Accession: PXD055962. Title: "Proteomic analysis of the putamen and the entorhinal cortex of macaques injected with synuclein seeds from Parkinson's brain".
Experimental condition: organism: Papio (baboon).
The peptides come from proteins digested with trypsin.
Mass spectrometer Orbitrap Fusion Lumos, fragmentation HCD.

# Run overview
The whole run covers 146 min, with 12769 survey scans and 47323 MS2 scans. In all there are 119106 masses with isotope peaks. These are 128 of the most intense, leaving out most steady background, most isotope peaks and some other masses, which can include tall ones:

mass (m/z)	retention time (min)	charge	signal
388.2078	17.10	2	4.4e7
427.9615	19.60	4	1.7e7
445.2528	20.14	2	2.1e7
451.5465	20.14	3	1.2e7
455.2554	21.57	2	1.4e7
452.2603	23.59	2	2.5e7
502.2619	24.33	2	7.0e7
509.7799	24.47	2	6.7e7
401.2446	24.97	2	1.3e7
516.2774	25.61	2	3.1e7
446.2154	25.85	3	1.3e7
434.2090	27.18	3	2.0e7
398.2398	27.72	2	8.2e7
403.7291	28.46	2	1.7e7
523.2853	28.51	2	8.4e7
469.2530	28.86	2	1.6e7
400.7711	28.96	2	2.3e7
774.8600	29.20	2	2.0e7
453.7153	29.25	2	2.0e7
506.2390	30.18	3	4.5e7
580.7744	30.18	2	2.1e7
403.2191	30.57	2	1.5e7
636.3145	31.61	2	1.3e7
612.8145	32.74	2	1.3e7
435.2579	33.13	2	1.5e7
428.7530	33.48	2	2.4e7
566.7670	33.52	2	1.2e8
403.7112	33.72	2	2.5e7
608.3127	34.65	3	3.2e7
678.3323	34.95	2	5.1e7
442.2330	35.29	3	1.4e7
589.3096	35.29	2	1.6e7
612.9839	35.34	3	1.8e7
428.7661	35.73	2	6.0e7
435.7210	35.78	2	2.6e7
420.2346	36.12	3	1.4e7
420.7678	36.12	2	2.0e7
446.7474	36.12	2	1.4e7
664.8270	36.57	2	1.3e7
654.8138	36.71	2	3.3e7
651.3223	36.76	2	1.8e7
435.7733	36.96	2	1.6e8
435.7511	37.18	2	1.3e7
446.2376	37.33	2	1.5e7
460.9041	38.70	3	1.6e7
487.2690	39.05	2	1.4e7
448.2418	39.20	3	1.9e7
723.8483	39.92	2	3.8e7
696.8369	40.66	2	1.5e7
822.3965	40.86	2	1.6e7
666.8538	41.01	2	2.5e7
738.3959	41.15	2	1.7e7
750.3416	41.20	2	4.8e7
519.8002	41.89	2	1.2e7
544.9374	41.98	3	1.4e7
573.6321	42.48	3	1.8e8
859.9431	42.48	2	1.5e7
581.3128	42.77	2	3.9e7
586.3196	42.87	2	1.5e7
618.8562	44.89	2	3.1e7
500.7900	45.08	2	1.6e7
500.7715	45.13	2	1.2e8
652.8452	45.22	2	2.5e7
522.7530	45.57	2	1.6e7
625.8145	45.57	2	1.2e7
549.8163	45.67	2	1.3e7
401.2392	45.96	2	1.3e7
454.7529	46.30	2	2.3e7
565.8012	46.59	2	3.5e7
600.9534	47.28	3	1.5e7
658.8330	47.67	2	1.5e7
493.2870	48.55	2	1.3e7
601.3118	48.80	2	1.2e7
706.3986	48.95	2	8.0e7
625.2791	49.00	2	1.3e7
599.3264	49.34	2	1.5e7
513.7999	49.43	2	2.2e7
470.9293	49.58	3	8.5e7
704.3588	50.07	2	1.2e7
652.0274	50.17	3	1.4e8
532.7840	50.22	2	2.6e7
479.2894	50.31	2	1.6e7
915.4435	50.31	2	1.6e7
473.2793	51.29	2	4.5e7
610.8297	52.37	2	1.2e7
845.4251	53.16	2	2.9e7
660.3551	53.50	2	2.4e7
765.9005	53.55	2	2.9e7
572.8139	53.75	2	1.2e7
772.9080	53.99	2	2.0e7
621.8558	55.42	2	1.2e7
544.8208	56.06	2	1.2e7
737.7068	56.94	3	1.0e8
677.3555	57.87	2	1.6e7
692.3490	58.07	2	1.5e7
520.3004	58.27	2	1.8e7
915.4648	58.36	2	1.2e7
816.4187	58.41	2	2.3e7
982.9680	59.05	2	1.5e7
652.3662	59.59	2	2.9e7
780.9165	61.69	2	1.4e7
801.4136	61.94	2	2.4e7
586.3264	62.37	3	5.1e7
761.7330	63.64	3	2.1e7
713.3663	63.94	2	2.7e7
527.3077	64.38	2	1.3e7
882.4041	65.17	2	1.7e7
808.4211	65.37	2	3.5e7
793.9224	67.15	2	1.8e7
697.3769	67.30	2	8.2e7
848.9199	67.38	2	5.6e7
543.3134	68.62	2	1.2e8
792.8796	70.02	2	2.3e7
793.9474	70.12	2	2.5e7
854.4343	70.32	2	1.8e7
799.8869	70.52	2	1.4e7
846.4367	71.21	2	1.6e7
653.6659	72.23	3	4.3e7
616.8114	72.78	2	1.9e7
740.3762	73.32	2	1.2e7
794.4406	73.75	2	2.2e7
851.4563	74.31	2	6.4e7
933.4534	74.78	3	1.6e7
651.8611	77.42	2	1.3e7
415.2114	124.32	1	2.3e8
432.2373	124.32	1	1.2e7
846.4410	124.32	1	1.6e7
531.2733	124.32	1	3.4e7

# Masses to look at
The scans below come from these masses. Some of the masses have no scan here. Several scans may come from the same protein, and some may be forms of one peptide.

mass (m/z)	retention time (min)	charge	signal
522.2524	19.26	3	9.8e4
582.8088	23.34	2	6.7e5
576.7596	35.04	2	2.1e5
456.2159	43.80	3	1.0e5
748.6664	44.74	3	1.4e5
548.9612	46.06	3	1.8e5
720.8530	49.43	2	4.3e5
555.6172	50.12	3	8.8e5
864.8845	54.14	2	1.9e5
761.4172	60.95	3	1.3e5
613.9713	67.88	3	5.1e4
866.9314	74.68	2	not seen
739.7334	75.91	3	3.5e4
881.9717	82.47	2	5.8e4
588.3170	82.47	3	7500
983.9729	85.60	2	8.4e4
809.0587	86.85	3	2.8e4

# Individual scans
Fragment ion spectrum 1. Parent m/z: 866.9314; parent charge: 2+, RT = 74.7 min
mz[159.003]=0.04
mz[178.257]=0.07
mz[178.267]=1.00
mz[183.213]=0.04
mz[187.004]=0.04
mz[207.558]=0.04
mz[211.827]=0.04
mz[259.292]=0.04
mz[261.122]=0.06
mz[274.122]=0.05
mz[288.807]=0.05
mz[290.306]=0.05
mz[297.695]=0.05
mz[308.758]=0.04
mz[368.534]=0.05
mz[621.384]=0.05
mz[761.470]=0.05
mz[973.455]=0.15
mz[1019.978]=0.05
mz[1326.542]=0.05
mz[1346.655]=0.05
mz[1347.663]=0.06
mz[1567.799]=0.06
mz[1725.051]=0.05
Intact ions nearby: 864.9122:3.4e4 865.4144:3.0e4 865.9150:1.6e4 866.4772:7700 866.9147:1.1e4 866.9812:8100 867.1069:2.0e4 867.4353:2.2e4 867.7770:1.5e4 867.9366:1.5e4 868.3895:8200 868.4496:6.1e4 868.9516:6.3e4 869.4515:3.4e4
Matches:
1. LC[Carbamidomethyl]LPYIPQLTDEDR (confidence 60%)
2. none of these (confidence 40%)
Fragment matches: 274.122 (b2), 973.455 (y8), 1346.655 (y11), 1347.663 (y11 13C)

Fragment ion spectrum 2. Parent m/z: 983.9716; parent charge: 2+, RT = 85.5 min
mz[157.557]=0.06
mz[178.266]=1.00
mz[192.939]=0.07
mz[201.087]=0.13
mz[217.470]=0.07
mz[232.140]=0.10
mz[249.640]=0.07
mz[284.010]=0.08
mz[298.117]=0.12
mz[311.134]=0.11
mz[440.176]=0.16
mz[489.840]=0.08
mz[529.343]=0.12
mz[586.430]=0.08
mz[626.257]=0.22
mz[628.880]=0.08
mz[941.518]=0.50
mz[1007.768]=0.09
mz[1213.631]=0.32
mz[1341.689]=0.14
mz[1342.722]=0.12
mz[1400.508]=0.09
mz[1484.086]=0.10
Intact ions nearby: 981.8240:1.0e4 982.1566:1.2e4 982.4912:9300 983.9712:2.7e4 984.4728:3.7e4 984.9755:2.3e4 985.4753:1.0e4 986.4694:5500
Matches:
1. [Gln->pyro-Glu]-QQAEWQSGQPWELALGR (confidence 90%)
Fragment matches: 201.087 (internal AE), 232.140 (y2), 311.134 (b3), 440.176 (b4), 529.343 (y5), 626.257 (b5), 941.518 (y8), 1213.631 (y11), 1341.689 (y12)

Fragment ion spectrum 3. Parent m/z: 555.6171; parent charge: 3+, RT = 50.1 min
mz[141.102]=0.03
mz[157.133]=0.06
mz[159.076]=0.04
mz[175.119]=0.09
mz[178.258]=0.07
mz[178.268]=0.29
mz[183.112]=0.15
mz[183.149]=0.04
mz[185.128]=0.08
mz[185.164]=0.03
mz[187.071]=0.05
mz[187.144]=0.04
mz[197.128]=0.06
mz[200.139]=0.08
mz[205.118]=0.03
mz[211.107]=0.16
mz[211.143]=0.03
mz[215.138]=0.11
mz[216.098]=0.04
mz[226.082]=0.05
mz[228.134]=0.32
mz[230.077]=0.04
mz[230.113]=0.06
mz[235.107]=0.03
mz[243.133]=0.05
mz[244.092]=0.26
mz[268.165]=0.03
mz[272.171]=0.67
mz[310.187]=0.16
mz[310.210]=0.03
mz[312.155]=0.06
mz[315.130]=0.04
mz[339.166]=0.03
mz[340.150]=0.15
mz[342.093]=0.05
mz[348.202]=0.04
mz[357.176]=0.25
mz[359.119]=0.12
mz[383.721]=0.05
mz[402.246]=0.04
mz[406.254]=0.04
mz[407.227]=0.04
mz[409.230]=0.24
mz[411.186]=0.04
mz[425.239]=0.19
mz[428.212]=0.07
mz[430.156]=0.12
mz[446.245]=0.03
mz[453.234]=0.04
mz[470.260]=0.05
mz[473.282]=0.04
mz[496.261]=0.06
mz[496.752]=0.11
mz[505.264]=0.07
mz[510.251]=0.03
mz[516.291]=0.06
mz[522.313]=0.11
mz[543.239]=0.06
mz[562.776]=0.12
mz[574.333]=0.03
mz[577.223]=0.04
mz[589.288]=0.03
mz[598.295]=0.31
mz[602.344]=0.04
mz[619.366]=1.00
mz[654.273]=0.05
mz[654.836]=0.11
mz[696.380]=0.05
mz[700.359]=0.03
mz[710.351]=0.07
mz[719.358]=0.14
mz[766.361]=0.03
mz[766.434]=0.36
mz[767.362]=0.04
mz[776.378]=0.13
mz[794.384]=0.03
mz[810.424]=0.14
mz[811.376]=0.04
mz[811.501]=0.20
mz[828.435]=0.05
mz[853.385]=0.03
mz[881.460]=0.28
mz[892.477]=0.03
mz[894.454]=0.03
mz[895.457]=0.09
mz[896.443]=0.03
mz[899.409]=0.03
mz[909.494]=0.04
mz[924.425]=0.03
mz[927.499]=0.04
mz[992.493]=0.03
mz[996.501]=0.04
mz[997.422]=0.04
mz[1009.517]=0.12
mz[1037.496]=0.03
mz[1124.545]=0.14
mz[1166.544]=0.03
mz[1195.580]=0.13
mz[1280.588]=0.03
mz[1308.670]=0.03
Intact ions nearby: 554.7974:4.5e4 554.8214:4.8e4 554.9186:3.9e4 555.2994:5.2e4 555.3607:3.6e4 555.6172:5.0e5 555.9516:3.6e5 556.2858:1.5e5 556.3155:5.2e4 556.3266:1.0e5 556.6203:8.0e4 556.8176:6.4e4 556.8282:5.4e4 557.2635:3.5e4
Matches:
1. LNELADQDFPLHPR (confidence 99%)
Fragment matches: 157.133 (internal LA-CO), 159.076 (internal AD-CO), 175.119 (y1), 183.149 (internal PL-CO), 185.128 (internal LA), 187.071 (internal AD), 200.139 (a2), 205.118 (y3²⁺), 211.107 (b2-NH3), 211.143 (internal PL), 215.138 (internal EL-CO), 216.098 (internal NE-CO), 226.082 (internal NE-H2O), 228.134 (b2), 243.133 (internal EL), 244.092 (internal NE), 272.171 (y2), 310.187 (y5²⁺), 315.130 (internal ADQ), 339.166 (b3-H2O), 340.150 (b3-NH3), 348.202 (internal PLH), 357.176 (b3), 359.119 (internal DQD), 383.721 (y6²⁺), 409.230 (y3), 428.212 (internal NELA), 430.156 (internal ADQD), 453.234 (b4-NH3), 470.260 (b4), 496.261 (y8-H2O²⁺), 496.752 (y8-NH3²⁺), 505.264 (y8²⁺), 522.313 (y4), 562.776 (y9²⁺), 589.288 (y10-H2O²⁺), 598.295 (y10²⁺), 602.344 (y5-NH3), 619.366 (y5), 654.836 (y11²⁺), 710.351 (y12-H2O²⁺), 719.358 (y12²⁺), 766.434 (y6), 767.362 (b7-NH3), 776.378 (y13²⁺), 881.460 (y7), 899.409 (b8), 992.493 (y8-NH3), 1009.517 (y8), 1124.545 (y9), 1195.580 (y10), 1308.670 (y11)

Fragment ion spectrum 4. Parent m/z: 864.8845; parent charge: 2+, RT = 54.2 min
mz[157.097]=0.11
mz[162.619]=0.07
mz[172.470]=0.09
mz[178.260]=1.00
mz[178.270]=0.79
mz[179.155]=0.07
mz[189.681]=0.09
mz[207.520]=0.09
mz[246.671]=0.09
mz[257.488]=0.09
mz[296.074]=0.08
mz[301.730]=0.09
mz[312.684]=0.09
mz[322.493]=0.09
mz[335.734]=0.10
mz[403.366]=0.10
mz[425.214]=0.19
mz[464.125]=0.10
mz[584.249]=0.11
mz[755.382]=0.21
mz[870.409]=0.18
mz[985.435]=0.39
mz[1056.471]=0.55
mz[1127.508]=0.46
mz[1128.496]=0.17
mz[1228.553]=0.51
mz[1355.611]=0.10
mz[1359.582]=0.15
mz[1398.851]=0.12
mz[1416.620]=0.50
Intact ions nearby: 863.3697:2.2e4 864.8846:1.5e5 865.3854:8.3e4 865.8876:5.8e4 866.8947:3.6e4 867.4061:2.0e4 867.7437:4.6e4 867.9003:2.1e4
Matches:
1. PSQGMTAADDFFQGTR (confidence 99%)
Fragment matches: 157.097 (a2), 584.249 (b6-H2O), 755.382 (y6), 870.409 (y7), 985.435 (y8), 1056.471 (y9), 1127.508 (y10), 1228.553 (y11), 1416.620 (y13)

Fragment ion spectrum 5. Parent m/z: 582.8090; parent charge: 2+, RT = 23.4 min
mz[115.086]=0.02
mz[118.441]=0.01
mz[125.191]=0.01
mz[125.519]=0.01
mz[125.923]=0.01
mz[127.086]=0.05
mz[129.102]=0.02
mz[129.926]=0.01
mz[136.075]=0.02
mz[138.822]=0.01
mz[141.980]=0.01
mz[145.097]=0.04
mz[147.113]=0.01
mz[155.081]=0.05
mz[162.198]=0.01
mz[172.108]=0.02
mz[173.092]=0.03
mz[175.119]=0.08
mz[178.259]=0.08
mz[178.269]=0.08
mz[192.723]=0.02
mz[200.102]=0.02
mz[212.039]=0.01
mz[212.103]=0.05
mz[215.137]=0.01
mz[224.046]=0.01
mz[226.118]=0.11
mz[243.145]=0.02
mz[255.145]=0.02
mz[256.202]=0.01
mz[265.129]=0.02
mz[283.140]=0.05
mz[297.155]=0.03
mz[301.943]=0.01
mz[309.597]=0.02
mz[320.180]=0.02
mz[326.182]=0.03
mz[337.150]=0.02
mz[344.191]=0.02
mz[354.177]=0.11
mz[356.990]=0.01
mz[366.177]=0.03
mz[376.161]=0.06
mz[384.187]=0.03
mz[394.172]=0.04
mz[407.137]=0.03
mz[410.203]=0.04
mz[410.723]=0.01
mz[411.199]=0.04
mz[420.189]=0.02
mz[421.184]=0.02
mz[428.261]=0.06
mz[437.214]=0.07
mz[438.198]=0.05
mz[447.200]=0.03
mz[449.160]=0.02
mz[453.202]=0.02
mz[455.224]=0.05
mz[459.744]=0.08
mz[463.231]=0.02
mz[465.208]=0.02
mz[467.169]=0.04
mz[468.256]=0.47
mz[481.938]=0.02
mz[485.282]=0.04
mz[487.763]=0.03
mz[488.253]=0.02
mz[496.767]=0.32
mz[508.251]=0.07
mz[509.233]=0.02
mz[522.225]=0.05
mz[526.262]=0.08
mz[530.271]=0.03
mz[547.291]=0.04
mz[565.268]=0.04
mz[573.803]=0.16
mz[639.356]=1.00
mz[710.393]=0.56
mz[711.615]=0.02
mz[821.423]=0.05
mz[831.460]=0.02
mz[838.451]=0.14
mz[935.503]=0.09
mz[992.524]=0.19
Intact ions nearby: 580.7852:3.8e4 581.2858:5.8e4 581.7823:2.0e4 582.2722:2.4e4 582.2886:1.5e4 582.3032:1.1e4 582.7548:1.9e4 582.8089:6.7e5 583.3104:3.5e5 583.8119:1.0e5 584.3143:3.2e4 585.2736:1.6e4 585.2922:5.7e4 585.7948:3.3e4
Matches:
1. ATGPQAGPGPGVR (confidence 99%)
Fragment matches: 145.097 (a2), 155.081 (b2-H2O), 172.108 (internal QA-CO), 173.092 (b2), 175.119 (y1), 200.102 (internal QA), 212.103 (b3-H2O), 226.118 (internal PQ), 283.140 (internal GPQ), 297.155 (internal PQA), 320.180 (y7²⁺), 354.177 (internal GPQA), 384.187 (internal TGPQ), 428.261 (y4), 437.214 (b5-H2O), 438.198 (b5-NH3), 455.224 (b5), 459.744 (y10-NH3²⁺), 468.256 (y10²⁺), 485.282 (y5), 488.253 (y11-NH3²⁺), 496.767 (y11²⁺), 508.251 (b6-H2O), 509.233 (b6-NH3), 526.262 (b6), 547.291 (y12²⁺), 565.268 (b7-H2O), 573.803 (prec-H2O²⁺), 639.356 (y7), 710.393 (y8), 821.423 (y9-NH3), 838.451 (y9), 935.503 (y10), 992.524 (y11)

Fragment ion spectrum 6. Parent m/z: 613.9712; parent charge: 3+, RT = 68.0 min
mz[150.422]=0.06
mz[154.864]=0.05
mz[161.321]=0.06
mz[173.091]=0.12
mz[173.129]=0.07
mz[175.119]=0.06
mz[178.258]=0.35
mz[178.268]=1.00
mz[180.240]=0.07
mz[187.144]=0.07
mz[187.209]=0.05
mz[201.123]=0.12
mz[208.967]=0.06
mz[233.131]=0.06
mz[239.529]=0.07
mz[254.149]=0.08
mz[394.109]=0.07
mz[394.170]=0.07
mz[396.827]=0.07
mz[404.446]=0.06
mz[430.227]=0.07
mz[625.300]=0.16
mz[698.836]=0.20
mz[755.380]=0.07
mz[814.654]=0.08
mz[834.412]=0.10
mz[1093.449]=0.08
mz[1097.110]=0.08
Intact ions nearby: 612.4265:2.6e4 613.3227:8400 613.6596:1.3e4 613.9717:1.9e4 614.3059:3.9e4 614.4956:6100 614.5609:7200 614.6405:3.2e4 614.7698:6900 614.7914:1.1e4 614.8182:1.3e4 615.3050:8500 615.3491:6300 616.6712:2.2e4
Matches:
1. TAGTLFGEGFHAFLTDR (confidence 90%)
Fragment matches: 173.091 (b2), 175.119 (y1), 430.227 (y7²⁺), 625.300 (y11²⁺), 698.836 (y12²⁺), 755.380 (y13²⁺), 834.412 (b9)

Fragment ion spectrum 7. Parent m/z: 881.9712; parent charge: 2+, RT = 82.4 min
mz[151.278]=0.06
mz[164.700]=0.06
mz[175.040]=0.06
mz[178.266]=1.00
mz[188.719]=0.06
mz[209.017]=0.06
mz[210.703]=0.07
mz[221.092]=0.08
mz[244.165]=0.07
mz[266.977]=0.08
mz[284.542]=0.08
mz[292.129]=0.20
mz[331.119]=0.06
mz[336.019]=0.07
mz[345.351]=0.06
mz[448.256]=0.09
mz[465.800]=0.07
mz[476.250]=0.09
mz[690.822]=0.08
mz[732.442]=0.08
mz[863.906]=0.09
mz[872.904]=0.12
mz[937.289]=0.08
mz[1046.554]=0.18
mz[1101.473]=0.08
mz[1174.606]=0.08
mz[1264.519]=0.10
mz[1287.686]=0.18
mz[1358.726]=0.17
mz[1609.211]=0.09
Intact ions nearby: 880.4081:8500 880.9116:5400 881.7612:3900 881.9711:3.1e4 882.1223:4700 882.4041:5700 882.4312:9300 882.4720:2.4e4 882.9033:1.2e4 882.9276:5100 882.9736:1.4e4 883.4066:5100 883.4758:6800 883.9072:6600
Matches:
1. YGALALQEIFDGIQPK (confidence 90%)
Fragment matches: 221.092 (b2), 244.165 (y2), 292.129 (b3), 448.256 (a5), 476.250 (b5), 1046.554 (y9), 1174.606 (y10), 1287.686 (y11), 1358.726 (y12)

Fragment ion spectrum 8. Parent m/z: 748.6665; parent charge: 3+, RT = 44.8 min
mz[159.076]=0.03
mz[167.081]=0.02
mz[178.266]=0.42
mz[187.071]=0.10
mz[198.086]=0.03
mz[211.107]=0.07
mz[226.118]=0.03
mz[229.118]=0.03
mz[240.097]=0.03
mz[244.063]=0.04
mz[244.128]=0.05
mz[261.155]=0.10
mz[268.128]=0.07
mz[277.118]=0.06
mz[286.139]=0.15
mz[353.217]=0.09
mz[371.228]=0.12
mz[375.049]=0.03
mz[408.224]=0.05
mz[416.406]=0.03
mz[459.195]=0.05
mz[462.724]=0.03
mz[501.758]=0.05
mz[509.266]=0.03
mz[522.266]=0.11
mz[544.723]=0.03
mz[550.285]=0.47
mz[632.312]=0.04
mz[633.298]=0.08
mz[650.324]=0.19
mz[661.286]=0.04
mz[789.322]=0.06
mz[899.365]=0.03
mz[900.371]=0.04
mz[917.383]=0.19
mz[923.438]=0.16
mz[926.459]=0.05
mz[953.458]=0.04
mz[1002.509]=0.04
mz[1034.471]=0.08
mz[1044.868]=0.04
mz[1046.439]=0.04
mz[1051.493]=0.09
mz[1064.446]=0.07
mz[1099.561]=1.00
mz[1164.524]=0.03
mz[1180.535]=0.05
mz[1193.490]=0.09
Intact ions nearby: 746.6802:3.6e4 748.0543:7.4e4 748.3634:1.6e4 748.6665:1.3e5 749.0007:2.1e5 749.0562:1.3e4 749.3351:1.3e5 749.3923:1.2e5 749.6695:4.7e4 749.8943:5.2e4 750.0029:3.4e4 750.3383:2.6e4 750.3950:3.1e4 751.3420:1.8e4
Matches:
1. ADETKDEQFEQC[Propionamide]VQNFNK (confidence 75%)
2. none of these (confidence 25%)
Fragment matches: 159.076 (a2), 187.071 (b2), 244.128 (y2-NH3), 261.155 (y2), 408.224 (y3), 459.195 (b8²⁺), 522.266 (y4), 633.298 (y5-NH3), 650.324 (y5), 661.286 (b11²⁺), 789.322 (b7), 899.365 (b8-H2O), 917.383 (b8), 923.438 (y7), 1034.471 (y8-NH3), 1046.439 (b9-H2O), 1051.493 (y8), 1064.446 (b9), 1180.535 (y9), 1193.490 (b10)

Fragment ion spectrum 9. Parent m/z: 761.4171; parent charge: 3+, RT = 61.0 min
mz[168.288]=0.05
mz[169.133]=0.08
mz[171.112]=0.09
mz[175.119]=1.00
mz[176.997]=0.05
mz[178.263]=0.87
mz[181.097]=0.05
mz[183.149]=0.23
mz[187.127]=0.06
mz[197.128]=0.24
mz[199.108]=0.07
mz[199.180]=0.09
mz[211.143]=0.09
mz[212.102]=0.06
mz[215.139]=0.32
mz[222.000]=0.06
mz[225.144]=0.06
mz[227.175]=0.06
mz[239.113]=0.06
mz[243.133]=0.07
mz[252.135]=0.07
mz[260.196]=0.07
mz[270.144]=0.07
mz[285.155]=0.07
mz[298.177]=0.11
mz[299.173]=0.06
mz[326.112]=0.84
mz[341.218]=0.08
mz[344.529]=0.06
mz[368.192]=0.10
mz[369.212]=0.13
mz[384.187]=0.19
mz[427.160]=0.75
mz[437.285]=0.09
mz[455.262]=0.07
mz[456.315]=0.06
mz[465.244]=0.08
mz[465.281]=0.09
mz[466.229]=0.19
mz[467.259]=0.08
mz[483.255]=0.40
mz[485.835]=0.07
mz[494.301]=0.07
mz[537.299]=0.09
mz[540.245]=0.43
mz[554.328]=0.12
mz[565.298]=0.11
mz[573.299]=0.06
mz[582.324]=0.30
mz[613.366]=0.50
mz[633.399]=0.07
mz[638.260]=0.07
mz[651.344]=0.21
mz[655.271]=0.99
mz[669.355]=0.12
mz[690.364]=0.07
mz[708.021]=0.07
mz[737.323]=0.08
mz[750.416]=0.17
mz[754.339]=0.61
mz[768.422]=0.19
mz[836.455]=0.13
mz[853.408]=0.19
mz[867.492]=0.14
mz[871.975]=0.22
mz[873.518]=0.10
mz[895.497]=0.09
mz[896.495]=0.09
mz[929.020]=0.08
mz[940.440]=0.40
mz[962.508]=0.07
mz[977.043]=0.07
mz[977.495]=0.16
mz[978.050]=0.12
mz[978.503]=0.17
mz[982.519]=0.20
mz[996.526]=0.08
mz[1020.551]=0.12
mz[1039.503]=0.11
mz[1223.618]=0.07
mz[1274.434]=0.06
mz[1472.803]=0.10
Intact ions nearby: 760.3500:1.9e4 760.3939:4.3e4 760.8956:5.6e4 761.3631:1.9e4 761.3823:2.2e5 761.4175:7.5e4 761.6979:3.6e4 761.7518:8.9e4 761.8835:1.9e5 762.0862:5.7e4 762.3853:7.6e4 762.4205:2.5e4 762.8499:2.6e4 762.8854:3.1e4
Matches:
1. ELSPIAAQVDKEQLFPAAQVK (confidence 90%)
Fragment matches: 215.139 (a2), 243.133 (b2), 613.366 (y6), 836.455 (y15²⁺), 871.975 (y16²⁺), 873.518 (y8), 977.043 (y18²⁺), 1020.551 (y19²⁺), 1472.803 (y13)

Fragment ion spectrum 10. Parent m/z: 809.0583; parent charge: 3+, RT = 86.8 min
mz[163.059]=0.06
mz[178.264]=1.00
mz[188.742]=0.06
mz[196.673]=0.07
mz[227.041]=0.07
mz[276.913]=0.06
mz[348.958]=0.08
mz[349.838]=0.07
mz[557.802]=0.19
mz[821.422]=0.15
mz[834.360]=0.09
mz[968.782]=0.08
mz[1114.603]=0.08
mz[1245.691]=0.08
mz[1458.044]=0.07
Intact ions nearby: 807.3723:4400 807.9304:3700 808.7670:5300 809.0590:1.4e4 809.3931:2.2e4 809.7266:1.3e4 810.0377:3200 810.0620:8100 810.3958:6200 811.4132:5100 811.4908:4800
Matches:
1. SQEDPYLSIYDPPVPDFAIMK (confidence 60%)
2. none of these (confidence 40%)
Fragment matches: 557.802 (y10²⁺), 821.422 (y7), 1114.603 (y10)

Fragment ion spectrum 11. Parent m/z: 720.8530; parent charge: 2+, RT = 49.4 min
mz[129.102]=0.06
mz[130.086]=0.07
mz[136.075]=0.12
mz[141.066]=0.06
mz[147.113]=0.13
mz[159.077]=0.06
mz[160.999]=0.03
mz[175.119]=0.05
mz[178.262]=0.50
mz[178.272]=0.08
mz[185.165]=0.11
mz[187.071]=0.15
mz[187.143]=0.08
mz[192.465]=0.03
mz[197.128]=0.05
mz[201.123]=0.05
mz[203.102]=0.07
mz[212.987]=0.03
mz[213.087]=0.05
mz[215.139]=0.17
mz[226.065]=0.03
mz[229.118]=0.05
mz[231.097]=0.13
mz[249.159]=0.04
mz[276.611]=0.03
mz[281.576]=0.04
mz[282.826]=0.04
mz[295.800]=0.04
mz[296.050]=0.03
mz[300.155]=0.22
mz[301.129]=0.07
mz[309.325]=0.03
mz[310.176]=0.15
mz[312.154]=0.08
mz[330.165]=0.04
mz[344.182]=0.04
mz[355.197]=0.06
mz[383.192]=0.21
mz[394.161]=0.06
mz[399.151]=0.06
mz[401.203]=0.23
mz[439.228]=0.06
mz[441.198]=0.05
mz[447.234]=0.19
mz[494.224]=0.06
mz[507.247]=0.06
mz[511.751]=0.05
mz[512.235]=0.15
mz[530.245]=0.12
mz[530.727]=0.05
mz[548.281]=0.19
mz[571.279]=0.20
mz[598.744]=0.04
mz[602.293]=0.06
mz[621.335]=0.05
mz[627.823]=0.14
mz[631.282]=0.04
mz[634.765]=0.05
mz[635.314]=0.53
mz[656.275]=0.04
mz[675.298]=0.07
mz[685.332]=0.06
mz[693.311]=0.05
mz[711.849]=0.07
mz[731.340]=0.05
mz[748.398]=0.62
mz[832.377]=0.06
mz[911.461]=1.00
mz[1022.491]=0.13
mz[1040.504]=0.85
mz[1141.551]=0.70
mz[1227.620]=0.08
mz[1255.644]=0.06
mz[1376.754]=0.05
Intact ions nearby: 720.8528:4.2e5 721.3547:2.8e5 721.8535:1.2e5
Matches:
1. DLAETIPWNPTPS (confidence 45%)
2. none of these (confidence 55%)
Fragment matches: 187.143 (internal TI-CO), 197.128 (internal TI-H2O), 201.123 (a2), 203.102 (y2), 213.087 (internal ET-H2O), 215.139 (internal TI), 229.118 (b2), 231.097 (internal ET), 300.155 (b3), 301.129 (internal WN), 344.182 (internal ETI), 383.192 (y4-H2O), 401.203 (y4), 512.235 (b5-H2O), 530.245 (b5), 711.849 (prec-H2O²⁺), 911.461 (y8), 1022.491 (b9-H2O), 1040.504 (b9), 1141.551 (y10)

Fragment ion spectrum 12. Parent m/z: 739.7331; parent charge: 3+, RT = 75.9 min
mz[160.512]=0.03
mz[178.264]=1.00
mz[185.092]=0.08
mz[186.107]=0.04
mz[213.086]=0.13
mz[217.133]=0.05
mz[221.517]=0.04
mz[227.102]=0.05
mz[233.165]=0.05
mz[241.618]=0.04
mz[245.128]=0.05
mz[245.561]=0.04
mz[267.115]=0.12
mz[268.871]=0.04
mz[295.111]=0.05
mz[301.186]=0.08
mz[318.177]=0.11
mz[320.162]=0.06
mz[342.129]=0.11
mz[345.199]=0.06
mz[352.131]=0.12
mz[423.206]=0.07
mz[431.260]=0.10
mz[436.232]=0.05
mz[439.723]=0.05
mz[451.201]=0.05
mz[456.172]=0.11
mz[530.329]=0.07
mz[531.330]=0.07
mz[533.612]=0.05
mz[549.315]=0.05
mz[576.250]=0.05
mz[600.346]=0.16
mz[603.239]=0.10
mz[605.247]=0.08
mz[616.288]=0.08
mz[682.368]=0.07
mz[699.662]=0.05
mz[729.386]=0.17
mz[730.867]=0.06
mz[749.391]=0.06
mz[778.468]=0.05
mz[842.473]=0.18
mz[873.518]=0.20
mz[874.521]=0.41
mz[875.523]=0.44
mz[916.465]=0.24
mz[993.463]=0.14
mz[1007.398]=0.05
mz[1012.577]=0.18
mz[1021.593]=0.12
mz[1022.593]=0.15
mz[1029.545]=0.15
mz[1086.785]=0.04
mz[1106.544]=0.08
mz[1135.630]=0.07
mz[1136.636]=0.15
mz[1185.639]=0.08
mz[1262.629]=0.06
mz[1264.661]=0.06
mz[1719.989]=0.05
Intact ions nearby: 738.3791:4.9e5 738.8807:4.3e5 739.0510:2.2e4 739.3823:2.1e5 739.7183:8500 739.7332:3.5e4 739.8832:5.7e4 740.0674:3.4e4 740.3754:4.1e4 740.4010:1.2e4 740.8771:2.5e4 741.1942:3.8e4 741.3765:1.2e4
Matches:
1. HAAGVLAEEDLVGLLEPINTR (confidence 99%)
Fragment matches: 436.232 (b5), 439.723 (b9²⁺), 549.315 (b6), 600.346 (y5), 729.386 (y6), 749.391 (b8), 842.473 (y7), 993.463 (b10), 1012.577 (y9), 1106.544 (b11), 1262.629 (b13)
Another precursor seems to contribute: DPENFPFVVLGNK (2+), giving 213.086 (b2), 318.177 (y3), 342.129 (b3), 431.260 (y4), 456.172 (b4), 530.329 (y5), 603.239 (b5), 873.518 (y8)

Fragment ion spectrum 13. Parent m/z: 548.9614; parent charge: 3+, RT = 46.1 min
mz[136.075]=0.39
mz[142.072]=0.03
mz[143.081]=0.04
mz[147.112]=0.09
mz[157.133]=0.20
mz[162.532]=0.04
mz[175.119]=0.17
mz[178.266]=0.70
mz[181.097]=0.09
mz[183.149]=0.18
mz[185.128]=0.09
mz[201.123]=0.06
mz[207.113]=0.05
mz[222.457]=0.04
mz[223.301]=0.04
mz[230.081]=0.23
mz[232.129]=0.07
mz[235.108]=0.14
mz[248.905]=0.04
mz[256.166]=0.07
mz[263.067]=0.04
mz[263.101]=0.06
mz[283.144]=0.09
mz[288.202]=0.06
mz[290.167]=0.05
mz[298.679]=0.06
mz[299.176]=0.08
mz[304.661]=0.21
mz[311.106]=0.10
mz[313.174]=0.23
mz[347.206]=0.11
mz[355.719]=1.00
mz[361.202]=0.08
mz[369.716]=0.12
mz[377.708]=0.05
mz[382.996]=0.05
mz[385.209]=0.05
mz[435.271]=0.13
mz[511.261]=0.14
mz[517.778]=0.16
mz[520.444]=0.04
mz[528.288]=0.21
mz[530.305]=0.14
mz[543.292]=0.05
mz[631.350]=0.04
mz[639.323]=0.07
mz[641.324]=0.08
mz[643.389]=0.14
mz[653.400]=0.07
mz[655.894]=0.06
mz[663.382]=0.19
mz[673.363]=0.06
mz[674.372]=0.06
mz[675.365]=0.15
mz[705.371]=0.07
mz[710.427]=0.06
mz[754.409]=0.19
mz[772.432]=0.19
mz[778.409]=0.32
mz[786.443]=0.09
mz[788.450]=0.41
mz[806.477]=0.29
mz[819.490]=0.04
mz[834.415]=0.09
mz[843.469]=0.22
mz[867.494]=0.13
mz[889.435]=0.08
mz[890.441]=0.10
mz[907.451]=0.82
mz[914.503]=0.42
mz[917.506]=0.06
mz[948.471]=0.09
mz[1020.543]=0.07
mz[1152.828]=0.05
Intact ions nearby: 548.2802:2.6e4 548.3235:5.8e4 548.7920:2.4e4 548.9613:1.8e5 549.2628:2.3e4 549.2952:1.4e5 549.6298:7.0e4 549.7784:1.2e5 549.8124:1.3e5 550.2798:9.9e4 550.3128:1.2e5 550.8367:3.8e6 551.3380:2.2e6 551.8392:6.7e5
Matches:
1. RKENPIEDDLIFR (confidence 99%)
Fragment matches: 175.119 (y1), 304.661 (b5-NH3²⁺), 313.174 (b5²⁺), 361.202 (b6-NH3²⁺), 369.716 (b6²⁺), 435.271 (y3), 511.261 (b4-NH3), 528.288 (b4), 663.382 (y5), 778.409 (y6), 889.435 (y7-H2O), 907.451 (y7), 1020.543 (y8)
Another precursor seems to contribute: ALAAELNQLR (2+), giving 185.128 (b2), 256.166 (b3), 288.202 (y2), 530.305 (y4), 643.389 (y5), 772.432 (y6), 843.469 (y7), 914.503 (y8)

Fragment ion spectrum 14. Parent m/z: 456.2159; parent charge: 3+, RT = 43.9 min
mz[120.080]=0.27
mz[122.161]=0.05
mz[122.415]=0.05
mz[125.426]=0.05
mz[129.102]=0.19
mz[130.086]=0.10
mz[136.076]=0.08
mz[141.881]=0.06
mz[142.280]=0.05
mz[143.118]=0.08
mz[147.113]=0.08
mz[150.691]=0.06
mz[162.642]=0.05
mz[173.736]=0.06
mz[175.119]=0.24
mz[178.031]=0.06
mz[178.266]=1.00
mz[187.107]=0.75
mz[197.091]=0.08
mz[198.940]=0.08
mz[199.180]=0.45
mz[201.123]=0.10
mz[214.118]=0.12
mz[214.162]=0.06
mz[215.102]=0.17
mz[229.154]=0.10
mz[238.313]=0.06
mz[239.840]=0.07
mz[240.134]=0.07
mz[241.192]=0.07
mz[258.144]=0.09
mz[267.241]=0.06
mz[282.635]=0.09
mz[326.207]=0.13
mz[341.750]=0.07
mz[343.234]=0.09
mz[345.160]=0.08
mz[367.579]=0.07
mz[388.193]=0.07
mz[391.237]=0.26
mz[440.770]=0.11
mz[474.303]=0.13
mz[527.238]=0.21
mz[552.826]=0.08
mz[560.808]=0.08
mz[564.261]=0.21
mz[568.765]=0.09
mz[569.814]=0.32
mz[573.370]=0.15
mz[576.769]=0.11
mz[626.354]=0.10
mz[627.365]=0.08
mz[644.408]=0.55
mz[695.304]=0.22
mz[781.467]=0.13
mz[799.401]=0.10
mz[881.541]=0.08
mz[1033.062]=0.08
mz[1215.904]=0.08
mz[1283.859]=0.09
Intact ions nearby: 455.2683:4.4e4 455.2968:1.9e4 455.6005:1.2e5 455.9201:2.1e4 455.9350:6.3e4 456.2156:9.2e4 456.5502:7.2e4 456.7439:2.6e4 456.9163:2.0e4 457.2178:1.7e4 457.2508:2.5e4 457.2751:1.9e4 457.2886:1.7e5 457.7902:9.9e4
Matches:
1. DVVNMLMHHDR (confidence 99%)
Fragment matches: 175.119 (y1), 187.107 (a2), 197.091 (b2-H2O), 215.102 (b2), 282.635 (y4²⁺), 345.160 (internal VNM), 527.238 (y8²⁺), 564.261 (y4), 576.769 (y9²⁺), 695.304 (y5)

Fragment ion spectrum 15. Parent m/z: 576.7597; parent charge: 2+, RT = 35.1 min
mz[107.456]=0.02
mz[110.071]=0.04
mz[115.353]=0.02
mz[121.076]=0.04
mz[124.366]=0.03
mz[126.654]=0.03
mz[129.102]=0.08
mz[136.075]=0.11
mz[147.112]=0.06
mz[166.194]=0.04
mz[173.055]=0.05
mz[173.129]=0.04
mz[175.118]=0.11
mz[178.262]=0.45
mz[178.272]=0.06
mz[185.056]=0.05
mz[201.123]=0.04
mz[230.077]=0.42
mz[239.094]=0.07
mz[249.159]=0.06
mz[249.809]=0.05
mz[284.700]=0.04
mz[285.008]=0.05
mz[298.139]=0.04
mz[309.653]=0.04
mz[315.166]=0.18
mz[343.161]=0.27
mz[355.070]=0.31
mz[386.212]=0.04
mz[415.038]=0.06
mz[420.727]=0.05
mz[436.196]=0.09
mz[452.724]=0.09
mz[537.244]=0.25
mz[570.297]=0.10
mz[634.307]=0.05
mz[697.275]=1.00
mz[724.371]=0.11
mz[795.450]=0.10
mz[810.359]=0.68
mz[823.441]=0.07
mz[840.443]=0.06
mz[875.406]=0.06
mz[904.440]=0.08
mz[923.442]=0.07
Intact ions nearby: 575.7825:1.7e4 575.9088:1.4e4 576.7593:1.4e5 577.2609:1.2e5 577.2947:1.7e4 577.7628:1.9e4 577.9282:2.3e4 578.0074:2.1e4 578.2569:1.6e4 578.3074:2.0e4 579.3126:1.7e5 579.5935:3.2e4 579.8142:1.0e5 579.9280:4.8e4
Matches:
1. DGGLIC[Carbamidomethyl]TSC[Propionamide]R (confidence 75%)
2. none of these (confidence 25%)
Fragment matches: 173.055 (b2), 175.118 (y1), 230.077 (b3), 315.166 (a4), 343.161 (b4), 436.196 (y3), 537.244 (y4), 697.275 (y5), 810.359 (y6), 923.442 (y7)

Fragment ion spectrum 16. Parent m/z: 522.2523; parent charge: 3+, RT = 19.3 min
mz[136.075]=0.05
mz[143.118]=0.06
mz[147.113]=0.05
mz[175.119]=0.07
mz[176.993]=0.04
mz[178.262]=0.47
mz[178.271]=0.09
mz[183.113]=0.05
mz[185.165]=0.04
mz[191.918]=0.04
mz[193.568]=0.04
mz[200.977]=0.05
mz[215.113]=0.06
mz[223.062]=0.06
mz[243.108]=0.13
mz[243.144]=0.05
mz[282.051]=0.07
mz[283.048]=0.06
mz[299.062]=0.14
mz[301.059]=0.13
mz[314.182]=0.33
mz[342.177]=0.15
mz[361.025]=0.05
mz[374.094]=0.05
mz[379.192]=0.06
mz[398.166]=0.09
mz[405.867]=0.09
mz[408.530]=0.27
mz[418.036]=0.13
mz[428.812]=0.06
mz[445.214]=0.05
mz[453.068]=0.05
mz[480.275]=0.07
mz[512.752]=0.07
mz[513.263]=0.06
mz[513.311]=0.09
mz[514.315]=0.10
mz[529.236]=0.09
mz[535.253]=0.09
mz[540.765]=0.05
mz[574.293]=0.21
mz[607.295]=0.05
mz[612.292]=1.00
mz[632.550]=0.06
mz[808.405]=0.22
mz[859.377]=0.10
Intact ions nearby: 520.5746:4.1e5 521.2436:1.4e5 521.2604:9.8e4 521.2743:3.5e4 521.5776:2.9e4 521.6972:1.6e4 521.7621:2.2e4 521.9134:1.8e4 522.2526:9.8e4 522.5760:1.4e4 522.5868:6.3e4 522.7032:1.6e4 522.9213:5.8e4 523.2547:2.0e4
Matches:
1. AGGGVPGSSSPHPGTGSR (confidence 90%)
Fragment matches: 175.119 (y1), 215.113 (a4), 243.108 (b4), 314.182 (a5), 342.177 (b5), 535.253 (y11²⁺), 574.293 (y6), 612.292 (y13²⁺), 808.405 (y8)

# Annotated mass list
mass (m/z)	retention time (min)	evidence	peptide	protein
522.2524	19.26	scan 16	AGGGVPGSSSPHPGTGSR	AGAP2
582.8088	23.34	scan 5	ATGPQAGPGPGVR	WFS1
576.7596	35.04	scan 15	DGGLIC[Carbamidomethyl]TSC[Propionamide]R (uncertain)	CORO1A, if the peptide is right
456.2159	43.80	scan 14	DVVNMLMHHDR	PYGB
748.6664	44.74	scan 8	ADETKDEQFEQC[Propionamide]VQNFNK (uncertain)	BIN1, if the peptide is right
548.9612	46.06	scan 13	RKENPIEDDLIFR	TRIM2
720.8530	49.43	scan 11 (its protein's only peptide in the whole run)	DLAETIPWNPTPS (only a guess)	PKN1, if the peptide is right (rests on one peptide)
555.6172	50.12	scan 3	LNELADQDFPLHPR	TRIM2
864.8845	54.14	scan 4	PSQGMTAADDFFQGTR	CRMP1
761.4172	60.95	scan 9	ELSPIAAQVDKEQLFPAAQVK	ACADS
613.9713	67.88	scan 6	TAGTLFGEGFHAFLTDR	ATAD3A
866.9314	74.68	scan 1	LC[Carbamidomethyl]LPYIPQLTDEDR (uncertain)	EFR3B, if the peptide is right
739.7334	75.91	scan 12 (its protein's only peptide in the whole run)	HAAGVLAEEDLVGLLEPINTR	HYI (rests on one peptide)
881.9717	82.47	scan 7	YGALALQEIFDGIQPK	CSE1L
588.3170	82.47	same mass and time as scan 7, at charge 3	YGALALQEIFDGIQPK	CSE1L
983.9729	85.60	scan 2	[Gln->pyro-Glu]-QQAEWQSGQPWELALGR	APOE
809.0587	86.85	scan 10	SQEDPYLSIYDPPVPDFAIMK (uncertain)	MPI, if the peptide is right

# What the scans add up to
- Scans 3 and 13: 2 peptides of Tripartite motif-containing protein 2 (TRIM2, A0A2I3N4T3, Papio anubis). These scans cover residues 308-321 and 490-502 of its 771 residues.